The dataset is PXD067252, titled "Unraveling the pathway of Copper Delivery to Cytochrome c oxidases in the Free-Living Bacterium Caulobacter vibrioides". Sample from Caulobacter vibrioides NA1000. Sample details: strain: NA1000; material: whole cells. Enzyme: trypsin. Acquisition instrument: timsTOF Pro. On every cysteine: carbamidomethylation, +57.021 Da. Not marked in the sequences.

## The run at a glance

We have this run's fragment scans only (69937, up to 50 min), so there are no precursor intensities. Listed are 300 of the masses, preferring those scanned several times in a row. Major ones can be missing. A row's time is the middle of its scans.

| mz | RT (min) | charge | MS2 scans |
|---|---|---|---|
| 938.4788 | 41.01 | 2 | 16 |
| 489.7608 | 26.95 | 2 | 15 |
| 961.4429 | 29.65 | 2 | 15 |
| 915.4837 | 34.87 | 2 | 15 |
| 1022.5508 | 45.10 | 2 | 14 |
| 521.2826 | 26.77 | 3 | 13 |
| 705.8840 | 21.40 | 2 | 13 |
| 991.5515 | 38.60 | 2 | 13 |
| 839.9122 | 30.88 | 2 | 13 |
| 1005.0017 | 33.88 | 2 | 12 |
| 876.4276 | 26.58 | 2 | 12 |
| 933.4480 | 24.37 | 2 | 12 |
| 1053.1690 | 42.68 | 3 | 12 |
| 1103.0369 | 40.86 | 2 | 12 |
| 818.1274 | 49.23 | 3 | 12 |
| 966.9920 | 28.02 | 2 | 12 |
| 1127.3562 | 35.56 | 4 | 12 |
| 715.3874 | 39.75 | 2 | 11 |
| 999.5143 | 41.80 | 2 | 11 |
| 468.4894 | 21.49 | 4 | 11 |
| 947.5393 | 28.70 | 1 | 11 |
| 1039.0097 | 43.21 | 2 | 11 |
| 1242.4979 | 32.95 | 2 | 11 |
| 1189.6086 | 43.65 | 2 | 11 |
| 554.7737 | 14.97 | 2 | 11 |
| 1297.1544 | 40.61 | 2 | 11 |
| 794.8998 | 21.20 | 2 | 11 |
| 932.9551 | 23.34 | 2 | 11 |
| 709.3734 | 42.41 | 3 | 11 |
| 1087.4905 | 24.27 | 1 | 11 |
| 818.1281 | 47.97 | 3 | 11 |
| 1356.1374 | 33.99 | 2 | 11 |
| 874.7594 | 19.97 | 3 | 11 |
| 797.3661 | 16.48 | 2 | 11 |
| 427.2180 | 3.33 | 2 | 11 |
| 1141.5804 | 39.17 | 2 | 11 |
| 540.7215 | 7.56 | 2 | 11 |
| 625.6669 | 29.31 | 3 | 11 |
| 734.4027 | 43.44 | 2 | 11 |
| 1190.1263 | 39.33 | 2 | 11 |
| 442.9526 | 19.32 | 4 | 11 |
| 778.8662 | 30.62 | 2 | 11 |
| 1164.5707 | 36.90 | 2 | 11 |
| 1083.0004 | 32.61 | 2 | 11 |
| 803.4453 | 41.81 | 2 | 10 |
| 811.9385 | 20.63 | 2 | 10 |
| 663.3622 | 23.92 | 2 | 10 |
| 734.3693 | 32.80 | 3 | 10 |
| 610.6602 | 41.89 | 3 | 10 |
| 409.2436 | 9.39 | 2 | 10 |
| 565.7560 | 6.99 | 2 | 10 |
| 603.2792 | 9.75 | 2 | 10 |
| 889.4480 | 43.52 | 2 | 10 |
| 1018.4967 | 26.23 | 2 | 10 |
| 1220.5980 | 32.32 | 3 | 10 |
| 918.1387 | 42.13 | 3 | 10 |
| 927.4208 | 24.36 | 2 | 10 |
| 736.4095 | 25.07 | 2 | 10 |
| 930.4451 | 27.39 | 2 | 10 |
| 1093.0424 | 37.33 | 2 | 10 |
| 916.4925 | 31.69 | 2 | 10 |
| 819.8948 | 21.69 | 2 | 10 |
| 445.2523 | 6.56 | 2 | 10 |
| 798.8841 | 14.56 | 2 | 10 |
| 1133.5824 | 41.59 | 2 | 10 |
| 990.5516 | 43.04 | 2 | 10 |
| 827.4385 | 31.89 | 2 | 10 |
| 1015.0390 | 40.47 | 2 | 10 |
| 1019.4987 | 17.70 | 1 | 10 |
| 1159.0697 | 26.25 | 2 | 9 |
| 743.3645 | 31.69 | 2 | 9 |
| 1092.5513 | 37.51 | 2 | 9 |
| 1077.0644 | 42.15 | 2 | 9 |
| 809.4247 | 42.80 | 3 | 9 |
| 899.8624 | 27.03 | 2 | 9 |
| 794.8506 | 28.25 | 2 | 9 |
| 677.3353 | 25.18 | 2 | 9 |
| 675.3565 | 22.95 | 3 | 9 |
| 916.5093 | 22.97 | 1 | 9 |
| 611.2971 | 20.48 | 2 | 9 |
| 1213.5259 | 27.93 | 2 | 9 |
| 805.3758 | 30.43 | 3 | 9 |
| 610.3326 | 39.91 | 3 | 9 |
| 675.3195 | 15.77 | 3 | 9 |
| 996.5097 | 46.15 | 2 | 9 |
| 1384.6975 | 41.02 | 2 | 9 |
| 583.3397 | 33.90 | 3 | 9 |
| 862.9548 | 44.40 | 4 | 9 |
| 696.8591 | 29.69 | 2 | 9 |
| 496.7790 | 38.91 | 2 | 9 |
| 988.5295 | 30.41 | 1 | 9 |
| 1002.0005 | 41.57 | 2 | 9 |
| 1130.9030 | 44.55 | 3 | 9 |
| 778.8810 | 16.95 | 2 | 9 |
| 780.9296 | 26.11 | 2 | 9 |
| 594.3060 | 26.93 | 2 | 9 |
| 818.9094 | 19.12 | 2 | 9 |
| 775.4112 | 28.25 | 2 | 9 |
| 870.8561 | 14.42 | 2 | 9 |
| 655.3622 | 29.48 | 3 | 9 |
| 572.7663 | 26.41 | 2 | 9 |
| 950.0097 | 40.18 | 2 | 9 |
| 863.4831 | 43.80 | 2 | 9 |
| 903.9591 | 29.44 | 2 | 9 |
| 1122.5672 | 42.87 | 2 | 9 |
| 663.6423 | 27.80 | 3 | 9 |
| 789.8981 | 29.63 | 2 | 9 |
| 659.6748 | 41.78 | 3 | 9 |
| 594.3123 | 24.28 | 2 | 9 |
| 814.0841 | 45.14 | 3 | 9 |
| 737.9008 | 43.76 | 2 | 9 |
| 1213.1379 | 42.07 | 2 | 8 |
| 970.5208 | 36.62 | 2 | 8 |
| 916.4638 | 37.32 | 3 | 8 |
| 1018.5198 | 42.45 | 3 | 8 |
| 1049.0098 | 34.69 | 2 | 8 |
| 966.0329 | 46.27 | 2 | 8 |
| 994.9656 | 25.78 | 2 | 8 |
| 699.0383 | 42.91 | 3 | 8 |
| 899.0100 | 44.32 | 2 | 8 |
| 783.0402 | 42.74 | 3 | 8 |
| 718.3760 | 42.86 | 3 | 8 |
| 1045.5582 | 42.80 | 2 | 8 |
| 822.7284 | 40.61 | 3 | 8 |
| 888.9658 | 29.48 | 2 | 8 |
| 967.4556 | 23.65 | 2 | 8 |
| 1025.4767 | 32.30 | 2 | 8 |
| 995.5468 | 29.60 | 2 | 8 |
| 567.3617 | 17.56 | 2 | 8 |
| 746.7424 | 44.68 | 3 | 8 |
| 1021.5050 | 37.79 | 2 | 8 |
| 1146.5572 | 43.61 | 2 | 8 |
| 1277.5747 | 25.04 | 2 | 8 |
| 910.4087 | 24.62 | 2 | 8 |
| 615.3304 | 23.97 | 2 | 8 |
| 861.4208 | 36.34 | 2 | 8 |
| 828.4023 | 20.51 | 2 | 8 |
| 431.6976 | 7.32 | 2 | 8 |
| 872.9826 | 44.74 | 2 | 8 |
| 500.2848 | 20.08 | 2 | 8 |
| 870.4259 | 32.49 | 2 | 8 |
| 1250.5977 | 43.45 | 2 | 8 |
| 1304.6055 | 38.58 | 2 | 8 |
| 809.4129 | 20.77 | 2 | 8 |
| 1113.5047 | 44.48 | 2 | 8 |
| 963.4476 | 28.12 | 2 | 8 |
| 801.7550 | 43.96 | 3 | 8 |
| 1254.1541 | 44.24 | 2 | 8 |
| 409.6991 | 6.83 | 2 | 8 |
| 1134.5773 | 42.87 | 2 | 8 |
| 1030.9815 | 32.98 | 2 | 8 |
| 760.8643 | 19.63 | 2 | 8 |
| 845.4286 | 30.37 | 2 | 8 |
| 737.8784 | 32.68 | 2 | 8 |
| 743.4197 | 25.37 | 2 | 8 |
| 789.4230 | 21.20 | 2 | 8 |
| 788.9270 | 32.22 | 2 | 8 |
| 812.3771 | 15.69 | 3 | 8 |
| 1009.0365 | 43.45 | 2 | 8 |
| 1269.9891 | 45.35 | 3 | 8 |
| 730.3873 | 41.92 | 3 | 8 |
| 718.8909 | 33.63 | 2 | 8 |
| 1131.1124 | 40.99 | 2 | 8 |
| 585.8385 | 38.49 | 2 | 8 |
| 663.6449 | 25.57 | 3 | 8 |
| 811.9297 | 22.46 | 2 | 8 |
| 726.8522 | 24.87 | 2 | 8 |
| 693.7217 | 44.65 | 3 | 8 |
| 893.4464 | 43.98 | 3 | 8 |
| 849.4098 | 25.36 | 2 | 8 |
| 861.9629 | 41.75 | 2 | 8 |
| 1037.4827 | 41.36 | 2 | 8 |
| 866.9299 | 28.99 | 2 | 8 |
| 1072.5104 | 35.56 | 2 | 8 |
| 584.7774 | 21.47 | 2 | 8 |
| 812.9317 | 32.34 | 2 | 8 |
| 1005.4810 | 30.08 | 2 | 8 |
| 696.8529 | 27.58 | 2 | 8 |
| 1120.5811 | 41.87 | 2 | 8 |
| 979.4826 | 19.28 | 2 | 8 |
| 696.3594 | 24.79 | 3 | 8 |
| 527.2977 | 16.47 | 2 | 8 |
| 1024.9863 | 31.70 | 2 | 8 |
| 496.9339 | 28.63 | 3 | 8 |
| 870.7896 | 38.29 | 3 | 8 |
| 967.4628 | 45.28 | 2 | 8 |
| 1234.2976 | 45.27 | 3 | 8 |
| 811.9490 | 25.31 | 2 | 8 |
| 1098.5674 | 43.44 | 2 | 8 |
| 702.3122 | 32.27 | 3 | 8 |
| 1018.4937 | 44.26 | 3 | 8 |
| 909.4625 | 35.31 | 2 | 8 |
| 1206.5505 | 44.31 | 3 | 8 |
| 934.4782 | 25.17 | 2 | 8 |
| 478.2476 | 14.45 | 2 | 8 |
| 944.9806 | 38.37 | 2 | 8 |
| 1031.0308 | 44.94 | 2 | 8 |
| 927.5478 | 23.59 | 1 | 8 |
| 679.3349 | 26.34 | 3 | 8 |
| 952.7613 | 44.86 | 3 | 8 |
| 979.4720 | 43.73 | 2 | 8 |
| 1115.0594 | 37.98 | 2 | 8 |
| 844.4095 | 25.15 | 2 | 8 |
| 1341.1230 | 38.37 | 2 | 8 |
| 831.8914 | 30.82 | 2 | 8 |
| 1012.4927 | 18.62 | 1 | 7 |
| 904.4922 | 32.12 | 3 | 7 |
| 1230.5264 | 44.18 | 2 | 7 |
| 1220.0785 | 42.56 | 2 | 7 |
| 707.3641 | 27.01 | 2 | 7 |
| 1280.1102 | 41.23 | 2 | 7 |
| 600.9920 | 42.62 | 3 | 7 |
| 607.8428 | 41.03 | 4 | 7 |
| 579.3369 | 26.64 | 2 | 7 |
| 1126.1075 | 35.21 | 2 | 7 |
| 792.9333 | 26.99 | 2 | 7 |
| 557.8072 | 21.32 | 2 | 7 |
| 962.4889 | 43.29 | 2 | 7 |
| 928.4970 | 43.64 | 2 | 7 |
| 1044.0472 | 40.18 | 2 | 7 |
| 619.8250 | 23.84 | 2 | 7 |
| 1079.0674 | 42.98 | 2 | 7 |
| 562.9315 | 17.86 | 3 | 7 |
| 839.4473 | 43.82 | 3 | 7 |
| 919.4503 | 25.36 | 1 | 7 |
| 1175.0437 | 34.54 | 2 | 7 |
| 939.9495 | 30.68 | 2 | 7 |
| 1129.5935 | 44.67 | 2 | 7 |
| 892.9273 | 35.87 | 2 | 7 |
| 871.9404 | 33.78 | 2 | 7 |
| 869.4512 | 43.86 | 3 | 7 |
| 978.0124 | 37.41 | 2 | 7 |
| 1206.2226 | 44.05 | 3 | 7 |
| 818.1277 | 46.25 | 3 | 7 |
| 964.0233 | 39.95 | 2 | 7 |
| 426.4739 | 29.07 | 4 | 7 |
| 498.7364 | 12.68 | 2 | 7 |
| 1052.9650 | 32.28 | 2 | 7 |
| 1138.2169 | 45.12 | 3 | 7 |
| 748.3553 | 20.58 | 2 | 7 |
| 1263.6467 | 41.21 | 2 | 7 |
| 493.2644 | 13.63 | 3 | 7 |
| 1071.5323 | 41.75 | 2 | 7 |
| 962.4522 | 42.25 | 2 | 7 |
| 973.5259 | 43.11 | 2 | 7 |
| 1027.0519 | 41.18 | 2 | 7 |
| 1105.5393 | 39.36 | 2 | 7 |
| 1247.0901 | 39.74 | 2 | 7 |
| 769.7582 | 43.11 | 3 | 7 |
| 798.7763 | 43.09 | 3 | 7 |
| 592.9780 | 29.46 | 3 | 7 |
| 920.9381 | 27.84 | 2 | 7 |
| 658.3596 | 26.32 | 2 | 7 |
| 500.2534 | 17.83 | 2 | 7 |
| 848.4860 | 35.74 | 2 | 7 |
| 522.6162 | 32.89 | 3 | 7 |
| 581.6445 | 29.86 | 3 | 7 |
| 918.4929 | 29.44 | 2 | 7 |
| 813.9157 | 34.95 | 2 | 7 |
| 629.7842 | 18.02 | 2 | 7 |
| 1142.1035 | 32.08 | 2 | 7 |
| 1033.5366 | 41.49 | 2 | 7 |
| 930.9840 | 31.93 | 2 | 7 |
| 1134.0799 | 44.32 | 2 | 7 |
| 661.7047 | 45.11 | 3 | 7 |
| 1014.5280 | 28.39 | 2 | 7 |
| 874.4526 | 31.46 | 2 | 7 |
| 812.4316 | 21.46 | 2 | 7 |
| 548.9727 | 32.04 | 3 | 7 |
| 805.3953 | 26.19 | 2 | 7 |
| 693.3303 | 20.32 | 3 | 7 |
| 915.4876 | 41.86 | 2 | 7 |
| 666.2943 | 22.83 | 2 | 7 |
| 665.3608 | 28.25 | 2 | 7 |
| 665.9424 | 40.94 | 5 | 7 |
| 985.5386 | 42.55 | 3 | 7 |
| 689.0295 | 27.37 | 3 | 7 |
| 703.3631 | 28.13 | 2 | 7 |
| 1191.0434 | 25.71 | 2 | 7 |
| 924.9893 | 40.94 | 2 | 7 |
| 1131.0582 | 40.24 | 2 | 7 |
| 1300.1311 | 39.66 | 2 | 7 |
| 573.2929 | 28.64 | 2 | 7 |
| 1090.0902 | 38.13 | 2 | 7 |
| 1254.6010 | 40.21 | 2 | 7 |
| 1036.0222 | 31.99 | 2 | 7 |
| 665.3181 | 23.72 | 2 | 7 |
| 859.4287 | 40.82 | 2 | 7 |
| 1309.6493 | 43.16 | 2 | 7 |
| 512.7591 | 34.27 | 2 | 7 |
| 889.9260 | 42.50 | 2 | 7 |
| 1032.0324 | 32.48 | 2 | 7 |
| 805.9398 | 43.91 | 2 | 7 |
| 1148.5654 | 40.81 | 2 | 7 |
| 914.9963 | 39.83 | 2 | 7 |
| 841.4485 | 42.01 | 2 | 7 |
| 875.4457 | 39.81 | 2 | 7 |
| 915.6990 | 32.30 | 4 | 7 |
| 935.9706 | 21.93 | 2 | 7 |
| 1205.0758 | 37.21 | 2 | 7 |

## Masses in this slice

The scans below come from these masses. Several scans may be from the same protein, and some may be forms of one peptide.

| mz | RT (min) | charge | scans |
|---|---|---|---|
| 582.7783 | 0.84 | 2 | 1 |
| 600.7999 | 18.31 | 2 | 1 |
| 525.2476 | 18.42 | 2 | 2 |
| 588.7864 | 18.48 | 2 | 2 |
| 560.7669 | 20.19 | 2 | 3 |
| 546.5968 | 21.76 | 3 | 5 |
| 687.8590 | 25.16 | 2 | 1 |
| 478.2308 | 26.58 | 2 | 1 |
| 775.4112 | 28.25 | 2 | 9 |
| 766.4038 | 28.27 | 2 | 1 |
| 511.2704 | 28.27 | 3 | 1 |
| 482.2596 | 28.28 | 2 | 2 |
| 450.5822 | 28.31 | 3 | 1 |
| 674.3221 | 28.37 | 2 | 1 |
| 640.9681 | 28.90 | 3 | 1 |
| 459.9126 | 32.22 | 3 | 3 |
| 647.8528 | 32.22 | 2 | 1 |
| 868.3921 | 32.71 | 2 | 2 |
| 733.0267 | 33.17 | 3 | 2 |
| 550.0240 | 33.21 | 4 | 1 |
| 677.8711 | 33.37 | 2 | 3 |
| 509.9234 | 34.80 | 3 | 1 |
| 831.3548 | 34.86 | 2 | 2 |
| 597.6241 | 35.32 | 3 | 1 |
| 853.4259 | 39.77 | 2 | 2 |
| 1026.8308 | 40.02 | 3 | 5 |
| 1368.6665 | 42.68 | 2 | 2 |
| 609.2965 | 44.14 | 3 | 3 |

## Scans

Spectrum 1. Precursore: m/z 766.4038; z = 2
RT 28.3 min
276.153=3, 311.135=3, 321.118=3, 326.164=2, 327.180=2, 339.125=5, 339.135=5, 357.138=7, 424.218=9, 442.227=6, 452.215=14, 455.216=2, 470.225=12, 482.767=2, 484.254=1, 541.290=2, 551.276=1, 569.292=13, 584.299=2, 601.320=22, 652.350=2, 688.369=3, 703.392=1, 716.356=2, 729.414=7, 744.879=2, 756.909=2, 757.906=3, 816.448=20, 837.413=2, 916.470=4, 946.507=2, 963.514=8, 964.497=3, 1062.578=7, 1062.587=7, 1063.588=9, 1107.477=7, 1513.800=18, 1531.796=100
Identified fragments:
276.153 y2
339.125 b4-H2O
357.138 b4
442.227 a5
452.215 b5-H2O
455.216 int. PEVE
470.225 b5
551.276 b6-H2O
569.292 b6
584.299 y5-NH3
601.320 y5
688.369 a7
716.356 b7
729.414 y6
816.448 y7
963.514 y8
1062.587 y9
1063.588 y9 M+1
1531.796 parent
Best candidate: (-18.01)-EASSIVFSKPEVEK (likely)

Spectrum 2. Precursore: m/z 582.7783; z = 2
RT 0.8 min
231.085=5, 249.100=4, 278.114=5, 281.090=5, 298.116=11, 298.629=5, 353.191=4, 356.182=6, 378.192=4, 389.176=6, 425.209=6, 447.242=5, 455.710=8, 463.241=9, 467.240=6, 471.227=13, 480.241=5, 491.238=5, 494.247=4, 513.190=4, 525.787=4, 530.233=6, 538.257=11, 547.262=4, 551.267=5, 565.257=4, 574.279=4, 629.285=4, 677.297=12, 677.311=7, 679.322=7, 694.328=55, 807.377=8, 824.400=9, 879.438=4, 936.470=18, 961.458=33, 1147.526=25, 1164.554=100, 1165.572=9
Identified fragments:
471.227 b6
491.238 int. PQQH
538.257 b11²⁺
551.267 b7-NH3
677.297 y6-NH3
679.322 b8-NH3
694.328 y6
807.377 b9-NH3
824.400 b9
879.438 y8
936.470 y9
961.458 b10
1164.554 parent
Best candidate: GGNGGKPQQHNA (confident)

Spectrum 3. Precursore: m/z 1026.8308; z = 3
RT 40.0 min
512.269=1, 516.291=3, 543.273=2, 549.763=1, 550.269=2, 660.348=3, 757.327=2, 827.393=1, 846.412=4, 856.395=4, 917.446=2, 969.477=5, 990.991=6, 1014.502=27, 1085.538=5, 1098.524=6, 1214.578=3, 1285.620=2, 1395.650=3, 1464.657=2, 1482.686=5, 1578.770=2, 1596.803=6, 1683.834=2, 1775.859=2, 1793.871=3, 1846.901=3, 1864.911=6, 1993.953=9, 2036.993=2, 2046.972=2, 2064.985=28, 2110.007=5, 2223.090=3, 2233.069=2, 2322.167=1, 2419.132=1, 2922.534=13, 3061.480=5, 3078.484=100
Identified fragments:
512.269 int. PLTAE
516.291 y4
543.273 y11²⁺
549.763 b10²⁺
550.269 b10²⁺ M+1
660.348 y6
757.327 b7
846.412 y8
856.395 b8
917.446 y9
969.477 b9
990.991 y20²⁺
1014.502 y10
1085.538 y11
1098.524 b10
1214.578 y12
1285.620 y13
1395.650 b13
1482.686 b14
1596.803 y16
1683.834 y17
1775.859 b17-H2O
1793.871 b17
1846.901 b18-H2O
1864.911 b18
1993.953 b19
2036.993 a20
2046.972 b20-H2O
2064.985 b20
2110.007 y21
2223.090 y22
2233.069 b22
2322.167 y23
2419.132 b24
3078.484 parent
Best candidate: GERDPMAVIEPEASPLTAEAPAGEGSPMLR (probable)

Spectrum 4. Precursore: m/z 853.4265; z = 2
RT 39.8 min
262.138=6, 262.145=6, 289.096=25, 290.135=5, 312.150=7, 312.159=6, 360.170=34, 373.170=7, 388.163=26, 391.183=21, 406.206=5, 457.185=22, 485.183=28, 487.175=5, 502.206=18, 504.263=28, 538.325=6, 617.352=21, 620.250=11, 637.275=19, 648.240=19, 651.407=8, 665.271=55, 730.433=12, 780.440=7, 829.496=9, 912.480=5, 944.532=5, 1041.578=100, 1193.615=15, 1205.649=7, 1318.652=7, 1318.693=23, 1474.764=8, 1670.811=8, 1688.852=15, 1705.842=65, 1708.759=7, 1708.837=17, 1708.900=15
Identified fragments:
262.138 y2
289.096 b3
360.170 a4
373.170 y3-H2O
388.163 b4
391.183 y3
485.183 b5-NH3
502.206 b5
504.263 y4
538.325 int. PDVLI
617.352 y5
637.275 a6
648.240 b6-NH3
651.407 int. PDVLII
665.271 b6
730.433 y6
829.496 y7
944.532 y8
1041.578 y9
1318.693 y11
1474.764 y13
1705.842 parent
Best candidate: ACGVNYPDVLIIEDK (confident)

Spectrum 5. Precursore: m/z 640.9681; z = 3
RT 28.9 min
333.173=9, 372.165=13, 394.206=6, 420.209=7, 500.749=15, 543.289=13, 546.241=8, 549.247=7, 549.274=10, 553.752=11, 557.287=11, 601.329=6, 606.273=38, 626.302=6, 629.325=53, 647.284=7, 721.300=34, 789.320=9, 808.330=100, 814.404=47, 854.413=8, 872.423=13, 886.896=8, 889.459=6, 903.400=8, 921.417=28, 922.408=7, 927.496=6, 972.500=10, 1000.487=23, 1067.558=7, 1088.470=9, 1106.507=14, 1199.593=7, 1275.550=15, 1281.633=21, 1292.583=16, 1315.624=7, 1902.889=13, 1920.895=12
Identified fragments:
333.173 y3
372.165 int. WGQ
420.209 y4
500.749 b10²⁺
549.247 y5
553.752 y11²⁺
557.287 b11²⁺
601.329 a7
606.273 y6
629.325 b7
721.300 y7
808.330 y8
854.413 b9-H2O
872.423 b9
903.400 y9-H2O
921.417 y9
1000.487 b10
1088.470 y11-H2O
1106.507 y11
1275.550 y12-NH3
1292.583 y12
1315.624 b13
1920.895 parent
Best candidate: GKEASGVWGQLSDGESEGK (confident)

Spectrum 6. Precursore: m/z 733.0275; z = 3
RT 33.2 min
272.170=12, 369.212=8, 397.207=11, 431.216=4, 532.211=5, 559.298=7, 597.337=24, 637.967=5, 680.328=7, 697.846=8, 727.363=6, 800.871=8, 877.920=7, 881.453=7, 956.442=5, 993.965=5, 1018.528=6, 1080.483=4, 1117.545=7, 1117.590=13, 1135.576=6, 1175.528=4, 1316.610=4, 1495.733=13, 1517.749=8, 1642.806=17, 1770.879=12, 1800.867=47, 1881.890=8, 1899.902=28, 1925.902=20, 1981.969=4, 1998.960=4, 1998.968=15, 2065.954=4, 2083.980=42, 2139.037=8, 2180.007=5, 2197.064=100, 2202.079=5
Identified fragments:
272.170 y2
369.212 a4
397.207 b4
559.298 y9²⁺
597.337 y5
680.328 b7
800.871 b15²⁺
881.453 y7
993.965 y18²⁺
1018.528 y8
1080.483 b11
1117.590 y9
1316.610 b13
1517.749 y13
1800.867 y16
1925.902 b18
2065.954 y19-H2O
2083.980 y19
2197.064 parent
Best candidate: LPGEPADGVEDVHFHPVEPR (probable)

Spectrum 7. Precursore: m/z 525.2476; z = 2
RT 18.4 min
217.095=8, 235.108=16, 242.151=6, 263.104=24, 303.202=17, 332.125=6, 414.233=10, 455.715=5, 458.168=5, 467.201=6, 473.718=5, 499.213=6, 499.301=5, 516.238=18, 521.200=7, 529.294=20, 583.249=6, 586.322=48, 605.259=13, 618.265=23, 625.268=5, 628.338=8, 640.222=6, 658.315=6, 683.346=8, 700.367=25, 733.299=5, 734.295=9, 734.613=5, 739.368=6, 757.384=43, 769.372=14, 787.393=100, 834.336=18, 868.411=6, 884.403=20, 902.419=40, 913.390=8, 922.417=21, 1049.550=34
Identified fragments:
235.108 a2
263.104 b2
303.202 y3
332.125 b3-H2O
414.233 y4-H2O
516.238 parent-H2O²⁺
521.200 b5
529.294 y5
586.322 y6
683.346 y7-NH3
700.367 y7
769.372 y8-H2O
787.393 y8
884.403 y9-H2O
902.419 y9
Best candidate: FDSNGPEGVK (confident)

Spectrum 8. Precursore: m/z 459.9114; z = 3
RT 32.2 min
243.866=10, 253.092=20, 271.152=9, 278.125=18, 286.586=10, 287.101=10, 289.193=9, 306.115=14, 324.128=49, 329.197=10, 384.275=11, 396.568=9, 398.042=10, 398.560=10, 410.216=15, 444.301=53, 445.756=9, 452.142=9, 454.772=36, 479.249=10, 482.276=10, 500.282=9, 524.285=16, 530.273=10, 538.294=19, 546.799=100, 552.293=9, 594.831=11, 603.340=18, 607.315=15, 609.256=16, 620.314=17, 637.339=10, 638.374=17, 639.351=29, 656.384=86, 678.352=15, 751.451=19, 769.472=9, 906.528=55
Identified fragments:
253.092 int. DH
324.128 int. ADH
444.301 y3
546.799 y9²⁺
594.831 y10-NH3²⁺
603.340 y10²⁺
609.256 b6
638.374 y5-H2O
639.351 y5-NH3
656.384 y5
751.451 y6-H2O
769.472 y6
906.528 y7
Best candidate: DGLADHLPDLRR (confident)

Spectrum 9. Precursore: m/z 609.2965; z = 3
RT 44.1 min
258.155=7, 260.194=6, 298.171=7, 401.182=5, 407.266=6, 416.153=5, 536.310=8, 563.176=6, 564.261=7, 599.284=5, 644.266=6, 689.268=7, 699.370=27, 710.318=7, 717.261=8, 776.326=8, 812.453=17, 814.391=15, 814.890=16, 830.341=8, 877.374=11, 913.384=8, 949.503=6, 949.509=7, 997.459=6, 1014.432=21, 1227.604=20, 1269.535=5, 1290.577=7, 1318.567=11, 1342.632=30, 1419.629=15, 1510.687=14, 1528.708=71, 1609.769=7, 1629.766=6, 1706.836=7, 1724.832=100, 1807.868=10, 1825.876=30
Identified fragments:
260.194 y2
401.182 int. VWD
407.266 y3
416.153 int. YDH
536.310 y4
564.261 b9²⁺
599.284 b5
699.370 y5
710.318 b11²⁺
776.326 int. PVWDYD
812.453 y6
814.391 y12²⁺
814.890 y12²⁺ M+1
877.374 b7
949.509 y7
1014.432 b8
1227.604 y9
1290.577 b10
1342.632 y10
1419.629 b11
1510.687 y11-H2O
1528.708 y11
1609.769 y12-H2O
1706.836 y13-H2O
1724.832 y13
1825.876 parent
Best candidate: TPVWDYDHLYEFLK (confident)

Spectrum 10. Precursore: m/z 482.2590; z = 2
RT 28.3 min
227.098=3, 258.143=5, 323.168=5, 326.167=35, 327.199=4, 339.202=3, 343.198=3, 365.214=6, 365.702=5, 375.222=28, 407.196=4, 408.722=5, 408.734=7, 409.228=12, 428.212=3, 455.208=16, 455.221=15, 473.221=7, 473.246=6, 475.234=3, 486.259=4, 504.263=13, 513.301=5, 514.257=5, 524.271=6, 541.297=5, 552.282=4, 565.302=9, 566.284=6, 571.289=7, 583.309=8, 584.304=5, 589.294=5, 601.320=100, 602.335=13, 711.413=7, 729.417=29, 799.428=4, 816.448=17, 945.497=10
Identified fragments:
258.143 y2-H2O
365.214 y6²⁺
375.222 y3
408.722 y7²⁺
473.246 parent-H2O²⁺
486.259 y4-H2O
504.263 y4
571.289 b5-H2O
583.309 y5-H2O
584.304 y5-NH3
589.294 b5
601.320 y5
711.413 y6-H2O
729.417 y6
799.428 y7-NH3
816.448 y7
Best candidate: FSKPEVEK (confident)

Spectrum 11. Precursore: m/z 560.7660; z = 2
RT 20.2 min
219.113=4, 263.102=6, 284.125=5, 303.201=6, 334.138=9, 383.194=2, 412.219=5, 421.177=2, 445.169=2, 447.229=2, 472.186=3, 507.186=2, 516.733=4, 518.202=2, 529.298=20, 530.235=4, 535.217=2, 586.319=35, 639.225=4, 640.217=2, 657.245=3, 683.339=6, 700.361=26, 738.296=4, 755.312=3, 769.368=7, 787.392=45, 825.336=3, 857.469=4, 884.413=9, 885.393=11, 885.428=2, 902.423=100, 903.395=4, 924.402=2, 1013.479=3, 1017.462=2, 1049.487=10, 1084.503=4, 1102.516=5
Compared with scan 7, the neutral mass is about 71.04 Da heavier. Shared peaks include scan 7's y3, y5, y6, y7, y8 and y9. Moved by the same mass: that scan's b2 to 334.138 (b3 here).
Identified fragments:
219.113 b2
263.102 int. FD
284.125 int. GPE
303.201 y3
334.138 b3
383.194 int. PEGV
421.177 b4
516.733 y10-NH3²⁺
529.298 y5
535.217 b5
586.319 y6
683.339 y7-NH3
700.361 y7
787.392 y8
884.413 y9-H2O
885.393 y9-NH3
902.423 y9
1049.487 y10
Best candidate: AFDSNGPEGVK (confident)

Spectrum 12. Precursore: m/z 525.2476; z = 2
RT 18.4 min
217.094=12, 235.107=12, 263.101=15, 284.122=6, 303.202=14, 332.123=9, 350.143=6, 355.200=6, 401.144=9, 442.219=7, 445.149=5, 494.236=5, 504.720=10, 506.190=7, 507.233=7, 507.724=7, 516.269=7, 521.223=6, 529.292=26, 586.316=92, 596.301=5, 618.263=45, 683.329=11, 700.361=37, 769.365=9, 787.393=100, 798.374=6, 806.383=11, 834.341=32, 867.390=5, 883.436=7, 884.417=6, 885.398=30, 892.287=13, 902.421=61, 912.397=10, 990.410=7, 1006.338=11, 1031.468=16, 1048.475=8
The same precursor as scan 7 and at about the same time. Shared peaks include that scan's b2, y3, y5, y6, y7, y8 and y9.
Identified fragments:
235.107 a2
263.101 b2
284.122 int. GPE
303.202 y3
332.123 b3-H2O
529.292 y5
586.316 y6
683.329 y7-NH3
700.361 y7
787.393 y8
884.417 y9-H2O
885.398 y9-NH3
902.421 y9
Best candidate: FDSNGPEGVK (confident)

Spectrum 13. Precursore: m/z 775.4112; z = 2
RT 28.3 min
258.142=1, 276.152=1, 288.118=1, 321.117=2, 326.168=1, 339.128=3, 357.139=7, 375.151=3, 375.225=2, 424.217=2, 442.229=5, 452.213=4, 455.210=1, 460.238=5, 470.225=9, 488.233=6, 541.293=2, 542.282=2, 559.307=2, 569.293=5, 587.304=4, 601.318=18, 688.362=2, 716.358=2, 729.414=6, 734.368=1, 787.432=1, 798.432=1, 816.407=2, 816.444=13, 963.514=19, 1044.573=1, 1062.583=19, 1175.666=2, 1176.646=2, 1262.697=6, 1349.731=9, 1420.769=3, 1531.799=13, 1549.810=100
Relative to scan 10, the neutral mass is about 586.30 Da heavier. Recurring here: scan 10's y3, y5, y6 and y7.
Identified fragments:
258.142 y2-H2O
276.152 y2
288.118 b3
326.168 int. PEV
357.139 b4-H2O
375.151 b4
375.225 y3
442.229 int. SKPE
455.210 int. PEVE
460.238 a5
470.225 b5-H2O
488.233 b5
559.307 a6
569.293 b6-H2O
587.304 b6
601.318 y5
716.358 b7-H2O
729.414 y6
734.368 b7
798.432 y7-H2O
816.444 y7
963.514 y8
1044.573 y9-H2O
1062.583 y9
1175.666 y10
1262.697 y11
1349.731 y12
1420.769 y13
1549.810 parent
Best candidate: EASSIVFSKPEVEK (confident)

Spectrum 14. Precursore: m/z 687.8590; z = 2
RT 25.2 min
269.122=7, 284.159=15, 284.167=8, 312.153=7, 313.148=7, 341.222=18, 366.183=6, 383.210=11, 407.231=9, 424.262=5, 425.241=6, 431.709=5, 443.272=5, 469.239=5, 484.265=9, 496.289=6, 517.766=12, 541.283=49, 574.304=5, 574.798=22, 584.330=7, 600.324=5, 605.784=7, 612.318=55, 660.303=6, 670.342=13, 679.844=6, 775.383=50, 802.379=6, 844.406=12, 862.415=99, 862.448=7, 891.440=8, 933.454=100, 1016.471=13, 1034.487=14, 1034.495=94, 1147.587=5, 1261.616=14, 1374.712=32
Identified fragments:
341.222 b3
366.183 y3-NH3
383.210 y3
424.262 b4-H2O
425.241 b4-NH3
431.709 y8²⁺
484.265 y4
541.283 y5
574.304 y11²⁺
600.324 b6
612.318 y6
775.383 y7
844.406 y8-H2O
862.415 y8
891.440 b9
933.454 y9
1016.471 y10-H2O
1034.495 y10
1147.587 y11
1261.616 y12
1374.712 parent
Best candidate: LNLTASYAGTHAR (confident)

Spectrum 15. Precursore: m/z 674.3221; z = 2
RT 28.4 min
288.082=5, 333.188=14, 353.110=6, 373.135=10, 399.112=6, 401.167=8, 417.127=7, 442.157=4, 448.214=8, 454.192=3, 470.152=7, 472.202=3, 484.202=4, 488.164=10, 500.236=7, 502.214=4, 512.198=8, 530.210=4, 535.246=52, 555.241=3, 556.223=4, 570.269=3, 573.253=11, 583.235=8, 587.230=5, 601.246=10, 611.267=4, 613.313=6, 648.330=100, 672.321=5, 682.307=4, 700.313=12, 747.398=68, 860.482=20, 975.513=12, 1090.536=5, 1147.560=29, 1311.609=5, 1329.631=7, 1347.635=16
Identified fragments:
288.082 int. GDD
333.188 y3
373.135 b4
401.167 int. GDDL
417.127 int. EGDD
448.214 y4
470.152 b5-H2O
488.164 b5
535.246 y5
573.253 a6
583.235 b6-H2O
601.246 b6
648.330 y6
672.321 a7
682.307 b7-H2O
700.313 b7
747.398 y7
860.482 y8
975.513 y9
1090.536 y10
1147.560 y11
1347.635 parent
Best candidate: AEGDDLVLSDGTR (confident)

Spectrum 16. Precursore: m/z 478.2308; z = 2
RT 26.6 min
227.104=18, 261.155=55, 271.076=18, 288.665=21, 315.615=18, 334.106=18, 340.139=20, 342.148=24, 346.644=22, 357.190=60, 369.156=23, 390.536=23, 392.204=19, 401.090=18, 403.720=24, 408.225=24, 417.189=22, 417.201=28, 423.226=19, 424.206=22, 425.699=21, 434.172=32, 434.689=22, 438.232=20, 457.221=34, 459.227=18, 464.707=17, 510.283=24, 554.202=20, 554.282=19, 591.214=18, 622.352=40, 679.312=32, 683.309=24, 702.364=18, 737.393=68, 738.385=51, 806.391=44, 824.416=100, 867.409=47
Identified fragments:
261.155 y2
334.106 b3
408.225 y3
417.201 int. SDLT
622.352 y5
737.393 y6
806.391 y7-H2O
824.416 y7
Best candidate: MSDLTFNK (confident)

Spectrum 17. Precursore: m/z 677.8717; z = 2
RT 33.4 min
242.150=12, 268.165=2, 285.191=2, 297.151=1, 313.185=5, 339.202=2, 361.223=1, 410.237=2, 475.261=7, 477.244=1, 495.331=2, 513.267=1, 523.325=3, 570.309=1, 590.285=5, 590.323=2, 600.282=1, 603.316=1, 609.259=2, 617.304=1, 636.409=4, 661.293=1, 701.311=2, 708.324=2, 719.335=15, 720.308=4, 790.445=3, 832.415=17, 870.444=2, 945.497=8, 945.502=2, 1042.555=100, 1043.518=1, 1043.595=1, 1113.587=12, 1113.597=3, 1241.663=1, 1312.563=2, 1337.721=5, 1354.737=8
Identified fragments:
242.150 b3
285.191 a4
313.185 b4
361.223 y3
410.237 b5
475.261 y4
495.331 a6
513.267 y9-NH3²⁺
523.325 b6
590.285 y5
636.409 b7
701.311 y6-H2O
719.335 y6
832.415 y7
945.502 y8
1042.555 y9
1113.587 y10
1241.663 y12
1354.737 parent
Best candidate: LGAAPLIEDNSVR (confident)

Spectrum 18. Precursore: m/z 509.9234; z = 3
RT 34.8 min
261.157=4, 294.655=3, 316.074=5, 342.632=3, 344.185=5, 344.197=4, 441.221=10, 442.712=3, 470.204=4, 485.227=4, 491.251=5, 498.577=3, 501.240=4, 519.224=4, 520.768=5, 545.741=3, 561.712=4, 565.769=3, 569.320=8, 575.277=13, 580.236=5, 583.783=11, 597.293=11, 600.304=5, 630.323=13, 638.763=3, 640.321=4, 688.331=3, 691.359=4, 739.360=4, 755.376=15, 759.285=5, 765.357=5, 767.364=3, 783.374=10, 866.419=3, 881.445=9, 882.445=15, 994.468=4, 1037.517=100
Identified fragments:
344.197 b3-H2O
441.221 y3
491.251 b4
569.320 y4
575.277 y10-NH3²⁺
583.783 y10²⁺
640.321 y11²⁺
755.376 y6
866.419 y7-NH3
1037.517 y9
Best candidate: FTLEPGQADKWVH (confident)

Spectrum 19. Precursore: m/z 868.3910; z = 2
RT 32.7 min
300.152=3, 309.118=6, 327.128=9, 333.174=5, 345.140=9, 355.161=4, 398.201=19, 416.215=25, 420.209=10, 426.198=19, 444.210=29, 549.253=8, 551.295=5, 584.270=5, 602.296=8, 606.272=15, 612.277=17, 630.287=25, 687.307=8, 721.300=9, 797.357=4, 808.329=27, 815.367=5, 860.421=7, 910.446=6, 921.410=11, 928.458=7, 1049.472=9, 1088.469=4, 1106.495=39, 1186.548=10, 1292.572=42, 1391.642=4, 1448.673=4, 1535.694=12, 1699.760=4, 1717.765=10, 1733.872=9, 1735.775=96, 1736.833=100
Against scan 5, the neutral mass is about 185.12 Da lighter. The peaks in common include scan 5's y4, y5, y6, y7, y8, y9, y11 and y12. Moved by the same mass: that scan's b7 to 444.210 (b5 here), b9 to 687.307 (b7 here), b10 to 815.367 (b8 here).
Identified fragments:
327.128 b4-H2O
333.174 y3
345.140 b4
416.215 a5
420.209 y4
426.198 b5-H2O
444.210 b5
549.253 y5
602.296 a6
606.272 y6
612.277 b6-H2O
630.287 b6
687.307 b7
721.300 y7
797.357 b8-H2O
808.329 y8
815.367 b8
910.446 b9-H2O
921.410 y9
928.458 b9
1049.472 y10
1106.495 y11
1292.572 y12
1391.642 y13
1448.673 y14
1535.694 y15
1735.775 parent
Best candidate: EASGVWGQLSDGESEGK (confident)

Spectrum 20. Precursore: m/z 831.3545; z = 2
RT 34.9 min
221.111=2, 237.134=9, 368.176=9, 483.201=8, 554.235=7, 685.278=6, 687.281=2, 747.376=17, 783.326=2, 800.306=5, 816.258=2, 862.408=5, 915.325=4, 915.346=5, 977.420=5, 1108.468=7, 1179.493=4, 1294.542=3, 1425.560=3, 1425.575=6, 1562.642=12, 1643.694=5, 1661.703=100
Identified fragments:
237.134 b2
368.176 b3
483.201 b4
554.235 b5
685.278 b6
747.376 y7
800.306 b7
862.408 y8
915.325 b8
977.420 y9
1108.468 y10
1179.493 y11
1294.542 y12
1425.575 y13
1562.642 y14
1661.703 parent
Best candidate: VHMDAMDDPFAAADR (confident)

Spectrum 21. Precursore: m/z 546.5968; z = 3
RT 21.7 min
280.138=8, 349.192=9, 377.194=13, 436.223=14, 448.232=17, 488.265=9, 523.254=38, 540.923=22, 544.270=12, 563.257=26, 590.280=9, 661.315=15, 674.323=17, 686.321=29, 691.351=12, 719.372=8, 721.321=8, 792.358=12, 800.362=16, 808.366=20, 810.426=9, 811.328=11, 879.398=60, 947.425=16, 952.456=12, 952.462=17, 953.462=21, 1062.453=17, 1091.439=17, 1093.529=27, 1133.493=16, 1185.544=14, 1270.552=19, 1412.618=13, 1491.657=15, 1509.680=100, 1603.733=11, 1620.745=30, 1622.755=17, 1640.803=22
Identified fragments:
280.138 int. AAH
377.194 int. PAAH
436.223 y4
448.232 int. PAAHA
488.265 b5-NH3
523.254 y5
540.923 parent-NH3³⁺
563.257 int. PAAHAD
674.323 b7-NH3
686.321 y6
691.351 b7
800.362 y7
947.425 y8
952.462 b9
953.462 b9 M+1
1062.453 y9
1133.493 y10
1185.544 b11-NH3
1270.552 y11
1412.618 y13
1491.657 b14
1509.680 y14
Best candidate: KPAAHADFNYSTGMK (confident)
Likely interfering peptide: KSTPYAAQMAAEDAGK/3 at m/z 546.93, with y6 590.280, y7 661.315, b7 719.372, y8 792.358

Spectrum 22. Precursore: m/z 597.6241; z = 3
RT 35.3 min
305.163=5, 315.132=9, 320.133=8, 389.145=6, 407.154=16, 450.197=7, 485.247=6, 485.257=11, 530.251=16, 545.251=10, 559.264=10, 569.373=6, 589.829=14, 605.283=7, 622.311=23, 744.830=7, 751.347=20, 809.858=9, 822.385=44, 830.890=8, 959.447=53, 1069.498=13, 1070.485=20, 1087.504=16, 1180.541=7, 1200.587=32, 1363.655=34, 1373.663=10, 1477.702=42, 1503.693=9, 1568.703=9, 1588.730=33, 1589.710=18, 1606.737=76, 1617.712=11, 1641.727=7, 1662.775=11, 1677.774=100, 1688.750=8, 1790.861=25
Identified fragments:
305.163 y2-NH3
315.132 int. AEN
389.145 int. ENY-H2O
407.154 int. ENY
485.247 y3
605.283 y4-NH3
622.311 y4
751.347 y5
822.385 y6
830.890 y13-NH3²⁺
959.447 y7
1069.498 y8-H2O
1070.485 y8-NH3
1087.504 y8
1200.587 y9
1363.655 y10
1477.702 y11
1588.730 y12-H2O
1589.710 y12-NH3
1606.737 y12
1677.774 y13
1790.861 parent
Best candidate: LAENYLQHAEHYFR (confident)

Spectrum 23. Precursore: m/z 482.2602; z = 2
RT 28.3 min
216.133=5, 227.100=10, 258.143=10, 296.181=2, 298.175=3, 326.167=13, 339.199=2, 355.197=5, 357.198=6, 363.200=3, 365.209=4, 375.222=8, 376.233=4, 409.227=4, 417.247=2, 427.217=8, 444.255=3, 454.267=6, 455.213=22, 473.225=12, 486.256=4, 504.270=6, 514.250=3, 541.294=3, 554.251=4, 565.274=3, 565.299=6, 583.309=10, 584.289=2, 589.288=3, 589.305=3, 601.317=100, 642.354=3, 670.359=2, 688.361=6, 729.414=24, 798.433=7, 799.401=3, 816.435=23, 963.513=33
Same precursor as scan 10 and at about the same time. The peaks in common include scan 10's b5, y3, y4, y5, y6, y6²⁺ and y7.
Identified fragments:
216.133 int. SK
227.100 int. PE
258.143 y2-H2O
326.167 int. PEV
355.197 int. KPE
363.200 b3
365.209 y6²⁺
375.222 y3
454.267 int. KPEV
455.213 int. PEVE
486.256 y4-H2O
504.270 y4
583.309 y5-H2O
584.289 y5-NH3
589.305 b5
601.317 y5
670.359 b6-H2O
688.361 b6
729.414 y6
798.433 y7-H2O
799.401 b7-H2O
816.435 y7
963.513 parent
Best candidate: FSKPEVEK (confident)

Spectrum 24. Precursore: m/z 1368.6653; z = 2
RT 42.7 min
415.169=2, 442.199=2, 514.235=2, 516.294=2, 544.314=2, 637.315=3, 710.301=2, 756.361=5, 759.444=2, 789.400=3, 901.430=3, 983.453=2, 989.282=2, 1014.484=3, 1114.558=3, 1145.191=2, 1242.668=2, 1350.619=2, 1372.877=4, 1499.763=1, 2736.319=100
Against scan 3, this peptide measures about 342.15 Da lighter. Shared peaks include scan 3's y4 and y10. Shifted by that mass: scan 3's b7 to 415.169 (b4 here), b8 to 514.235 (b5 here), b10 to 756.361 (b7 here).
Identified fragments:
415.169 b4
514.235 b5
516.294 y4
756.361 b7
789.400 y7
1014.484 y10
1499.763 y15
2736.319 parent
Best candidate: DPMAVIEPEASPLTAEAPAGEGSPMLR (probable)

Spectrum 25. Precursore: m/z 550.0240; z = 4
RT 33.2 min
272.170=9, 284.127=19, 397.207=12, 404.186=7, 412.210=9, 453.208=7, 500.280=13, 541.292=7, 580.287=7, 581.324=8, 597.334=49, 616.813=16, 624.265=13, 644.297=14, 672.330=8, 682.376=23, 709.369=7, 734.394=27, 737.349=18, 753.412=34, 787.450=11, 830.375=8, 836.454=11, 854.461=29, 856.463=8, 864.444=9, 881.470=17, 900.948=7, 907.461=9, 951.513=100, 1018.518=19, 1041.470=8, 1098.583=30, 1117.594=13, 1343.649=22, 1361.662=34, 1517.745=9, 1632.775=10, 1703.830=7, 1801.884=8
Same neutral mass as scan 6, in a different charge state and at about the same time. Shared peaks include that scan's b4, y2, y5, y7, y8, y9 and y13.
Identified fragments:
272.170 y2
397.207 b4
500.280 y4
597.334 y5
616.813 y10²⁺
672.330 y11-H2O²⁺
734.394 y6
737.349 b8
864.444 y7-NH3
881.470 y7
900.948 y16²⁺
1018.518 y8
1117.594 y9
1343.649 y11-H2O
1361.662 y11
1517.745 y13
1632.775 y14
1703.830 y15
Best candidate: LPGEPADGVEDVHFHPVEPR (confident)
Likely interfering peptide: FPTATFVSTK/2 at m/z 549.80, with y6 682.376, y7 753.412, y8 854.461, y9 951.513

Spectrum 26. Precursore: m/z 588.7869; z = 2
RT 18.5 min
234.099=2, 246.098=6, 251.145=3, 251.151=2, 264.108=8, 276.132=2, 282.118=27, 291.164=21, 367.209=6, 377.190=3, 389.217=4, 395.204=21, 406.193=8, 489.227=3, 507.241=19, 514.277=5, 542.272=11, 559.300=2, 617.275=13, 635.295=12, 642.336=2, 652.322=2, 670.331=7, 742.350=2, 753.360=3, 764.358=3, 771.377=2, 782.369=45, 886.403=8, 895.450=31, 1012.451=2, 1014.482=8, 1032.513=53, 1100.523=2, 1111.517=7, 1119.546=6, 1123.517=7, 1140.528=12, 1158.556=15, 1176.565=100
Identified fragments:
251.151 int. HL
264.108 b3-H2O
276.132 int. FQ
282.118 b3
291.164 y3
367.209 a4
377.190 b4-H2O
389.217 int. LFQ
395.204 b4
406.193 y4
489.227 y5-H2O
507.241 y5
514.277 a5
542.272 b5
635.295 y6
642.336 a6
652.322 b6-H2O
670.331 b6
753.360 b7-H2O
764.358 y7-H2O
771.377 b7
782.369 y7
886.403 b8
895.450 y8
1012.451 b10-H2O
1032.513 y9
1119.546 y10
1176.565 parent
Best candidate: GSHLFQTDSGK (confident)

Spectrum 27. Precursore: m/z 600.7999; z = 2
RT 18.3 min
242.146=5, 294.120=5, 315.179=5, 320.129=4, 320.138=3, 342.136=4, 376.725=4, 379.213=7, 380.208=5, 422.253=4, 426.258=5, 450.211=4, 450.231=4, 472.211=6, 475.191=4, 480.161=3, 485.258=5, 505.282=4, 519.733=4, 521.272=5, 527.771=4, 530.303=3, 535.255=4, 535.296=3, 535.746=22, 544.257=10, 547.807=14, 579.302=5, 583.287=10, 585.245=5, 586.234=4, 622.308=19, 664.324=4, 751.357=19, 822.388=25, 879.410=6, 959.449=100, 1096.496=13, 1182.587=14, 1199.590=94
Compared with scan 22, this peptide measures about 590.27 Da lighter. Recurring here: that scan's y4, y5, y6 and y7.
Identified fragments:
242.146 b2
379.213 b3
535.255 y8-H2O²⁺
535.746 y8-NH3²⁺
544.257 y8²⁺
622.308 y4
751.357 y5
822.388 y6
879.410 b7
959.449 y7
Best candidate: LQHAEHYFR (confident)

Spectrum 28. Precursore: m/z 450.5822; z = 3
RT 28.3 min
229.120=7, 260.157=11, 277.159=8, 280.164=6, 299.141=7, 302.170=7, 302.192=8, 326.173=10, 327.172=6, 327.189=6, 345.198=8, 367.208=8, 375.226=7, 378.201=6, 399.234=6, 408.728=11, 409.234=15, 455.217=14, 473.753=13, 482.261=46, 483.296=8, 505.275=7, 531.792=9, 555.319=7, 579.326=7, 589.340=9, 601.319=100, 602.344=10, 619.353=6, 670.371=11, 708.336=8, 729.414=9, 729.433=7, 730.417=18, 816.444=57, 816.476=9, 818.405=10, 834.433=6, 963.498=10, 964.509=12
Relative to scan 13, this peptide measures about 200.08 Da lighter. Recurring here: scan 13's y3, y5, y6, y7 and y8.
Identified fragments:
229.120 int. EV
260.157 a3
326.173 int. PEV
375.226 y3
408.728 y7²⁺
455.217 int. PEVE
473.753 y8-NH3²⁺
482.261 y8²⁺
531.792 y9²⁺
579.326 y10-H2O²⁺
601.319 y5
729.414 y6
816.444 y7
963.498 y8
Best candidate: SSIVFSKPEVEK (confident)

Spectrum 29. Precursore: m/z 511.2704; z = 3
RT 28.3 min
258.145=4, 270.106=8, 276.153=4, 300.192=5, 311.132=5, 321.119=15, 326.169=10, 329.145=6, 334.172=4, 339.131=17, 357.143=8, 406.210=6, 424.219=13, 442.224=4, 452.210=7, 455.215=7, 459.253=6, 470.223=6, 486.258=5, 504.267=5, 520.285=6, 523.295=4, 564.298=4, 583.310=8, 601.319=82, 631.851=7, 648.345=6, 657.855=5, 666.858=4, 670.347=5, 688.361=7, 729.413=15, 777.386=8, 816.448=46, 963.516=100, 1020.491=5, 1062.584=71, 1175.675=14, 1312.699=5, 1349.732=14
Against scan 13, the neutral mass is about 18.02 Da lighter. Shared peaks include that scan's y2, y5, y6, y7, y8, y9, y10 and y12. Moved by the same mass: scan 13's b3 to 270.106, b5 to 470.223.
Identified fragments:
258.145 y2-H2O
270.106 b3
276.153 y2
300.192 int. SIV
326.169 int. PEV
329.145 a4
339.131 b4-H2O
357.143 b4
452.210 b5-H2O
455.215 int. PEVE
470.223 b5
486.258 y4-H2O
504.267 y4
583.310 y5-H2O
601.319 y5
631.851 y11²⁺
666.858 y12-NH3²⁺
729.413 y6
816.448 y7
963.516 y8
1062.584 y9
1175.675 y10
1349.732 y12
Best candidate: (-18.01)-EASSIVFSKPEVEK (likely)

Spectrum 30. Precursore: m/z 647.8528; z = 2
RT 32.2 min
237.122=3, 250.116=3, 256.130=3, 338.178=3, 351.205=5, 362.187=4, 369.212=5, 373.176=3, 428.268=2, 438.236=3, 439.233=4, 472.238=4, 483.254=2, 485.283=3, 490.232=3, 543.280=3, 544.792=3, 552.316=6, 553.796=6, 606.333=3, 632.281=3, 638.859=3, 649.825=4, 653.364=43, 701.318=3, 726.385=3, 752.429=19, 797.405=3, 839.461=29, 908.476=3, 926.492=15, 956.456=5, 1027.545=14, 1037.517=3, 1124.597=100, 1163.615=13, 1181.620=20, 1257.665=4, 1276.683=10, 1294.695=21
Identified fragments:
256.130 int. GPT
338.178 y2
351.205 b4-H2O
369.212 b4
373.176 int. PTSS
438.236 b5-H2O
439.233 y3
472.238 int. PTSSV
543.280 b6
552.316 y4
553.796 y10-H2O²⁺
638.859 parent-H2O²⁺
653.364 y5
752.429 y6
839.461 y7
908.476 y8-H2O
926.492 y8
1027.545 y9
1124.597 y10
1163.615 y11-H2O
1181.620 y11
Best candidate: LGPTSSVTLTYR (confident)

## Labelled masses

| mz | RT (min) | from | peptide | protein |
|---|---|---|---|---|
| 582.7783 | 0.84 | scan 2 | GGNGGKPQQHNA | DUF4167 domain-containing protein (A0A0H3C6N5) |
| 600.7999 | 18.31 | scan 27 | LQHAEHYFR | DUF4167 domain-containing protein (A0A0H3C6N5) |
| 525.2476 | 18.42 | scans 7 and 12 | FDSNGPEGVK | DUF4167 domain-containing protein (A0A0H3C6N5) |
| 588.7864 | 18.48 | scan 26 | GSHLFQTDSGK | Metallophosphatase domain protein (A0A0H3CEN8) |
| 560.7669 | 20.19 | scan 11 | AFDSNGPEGVK | DUF4167 domain-containing protein (A0A0H3C6N5) |
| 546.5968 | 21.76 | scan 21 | KPAAHADFNYSTGMK | Cytochrome c2 (A0A0H3CC26) |
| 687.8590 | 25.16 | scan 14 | LNLTASYAGTHAR | TonB-dependent receptor (A0A0H3C6R8) |
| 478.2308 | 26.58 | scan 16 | MSDLTFNK | Cytochrome c2 (A0A0H3CC26) |
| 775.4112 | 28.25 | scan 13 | EASSIVFSKPEVEK | Cytochrome c2 (A0A0H3CC26) |
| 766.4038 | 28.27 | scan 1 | (-18.01)-EASSIVFSKPEVEK (uncertain) | Cytochrome c2 (A0A0H3CC26), if the peptide is right |
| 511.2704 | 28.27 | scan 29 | (-18.01)-EASSIVFSKPEVEK (uncertain) | Cytochrome c2 (A0A0H3CC26), if the peptide is right |
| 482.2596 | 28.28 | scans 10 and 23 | FSKPEVEK | Cytochrome c2 (A0A0H3CC26) |
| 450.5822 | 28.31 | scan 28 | SSIVFSKPEVEK | Cytochrome c2 (A0A0H3CC26) |
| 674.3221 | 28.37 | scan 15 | AEGDDLVLSDGTR | DUF3052 domain-containing protein (A0A0H3CB58) |
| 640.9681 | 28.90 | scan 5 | GKEASGVWGQLSDGESEGK | DUF3052 domain-containing protein (A0A0H3CB58) |
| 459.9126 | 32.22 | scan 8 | DGLADHLPDLRR | Metallophosphatase domain protein (A0A0H3CEN8) |
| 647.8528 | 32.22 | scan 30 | LGPTSSVTLTYR | TonB-dependent receptor (A0A0H3C6R8) |
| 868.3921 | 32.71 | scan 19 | EASGVWGQLSDGESEGK | DUF3052 domain-containing protein (A0A0H3CB58) |
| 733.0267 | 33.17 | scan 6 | LPGEPADGVEDVHFHPVEPR | TonB-dependent receptor (A0A0H3C6R8) |
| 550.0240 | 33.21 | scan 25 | LPGEPADGVEDVHFHPVEPR | TonB-dependent receptor (A0A0H3C6R8) |
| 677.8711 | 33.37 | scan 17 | LGAAPLIEDNSVR | TonB-dependent receptor (A0A0H3C6R8) |
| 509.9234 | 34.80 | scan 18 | FTLEPGQADKWVH | DUF3052 domain-containing protein (A0A0H3CB58) |
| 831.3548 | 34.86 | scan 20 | VHMDAMDDPFAAADR | Metallophosphatase domain protein (A0A0H3CEN8) |
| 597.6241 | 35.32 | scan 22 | LAENYLQHAEHYFR | DUF4167 domain-containing protein (A0A0H3C6N5) |
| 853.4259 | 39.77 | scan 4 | ACGVNYPDVLIIEDK | Quinone oxidoreductase (A0A0H3C4H1) |
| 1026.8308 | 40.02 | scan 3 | GERDPMAVIEPEASPLTAEAPAGEGSPMLR | DUF4167 domain-containing protein (A0A0H3C6N5) |
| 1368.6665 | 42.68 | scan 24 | DPMAVIEPEASPLTAEAPAGEGSPMLR | DUF4167 domain-containing protein (A0A0H3C6N5) |
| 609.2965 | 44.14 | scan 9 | TPVWDYDHLYEFLK | Cytochrome c2 (A0A0H3CC26) |

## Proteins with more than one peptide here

- Scans 2, 3, 7, 11, 12, 22, 24 and 27: 7 peptides of DUF4167 domain-containing protein (CCNA_00920, A0A0H3C6N5). These scans cover residues 17-28, 31-41, 68-81 and 272-301 of its 370 residues.
- Scans 5, 15, 18 and 19: 4 peptides of DUF3052 domain-containing protein (CCNA_02657, A0A0H3CB58). These scans cover residues 2-20 and 48-73 of its 198 residues.
- Scans 6, 14, 17, 25 and 30: 4 peptides of TonB-dependent receptor (CCNA_01203, A0A0H3C6R8). These scans cover residues 528-540, 563-574, 576-588 and 631-650 of its 660 residues.
- Scans 8, 20 and 26: 3 peptides of Metallophosphatase domain protein (CCNA_03353, A0A0H3CEN8). These scans cover residues 20-31, 105-115 and 126-140 of its 277 residues.
- Scans 9, 10, 13, 16, 21, 23 and 28: 6 peptides of Cytochrome c2 (CCNA_03030, A0A0H3CC26). These scans cover residues 1-8, 25-38, 106-120 and 126-139 of its 228 residues. Scans 1 and 29 may belong here too.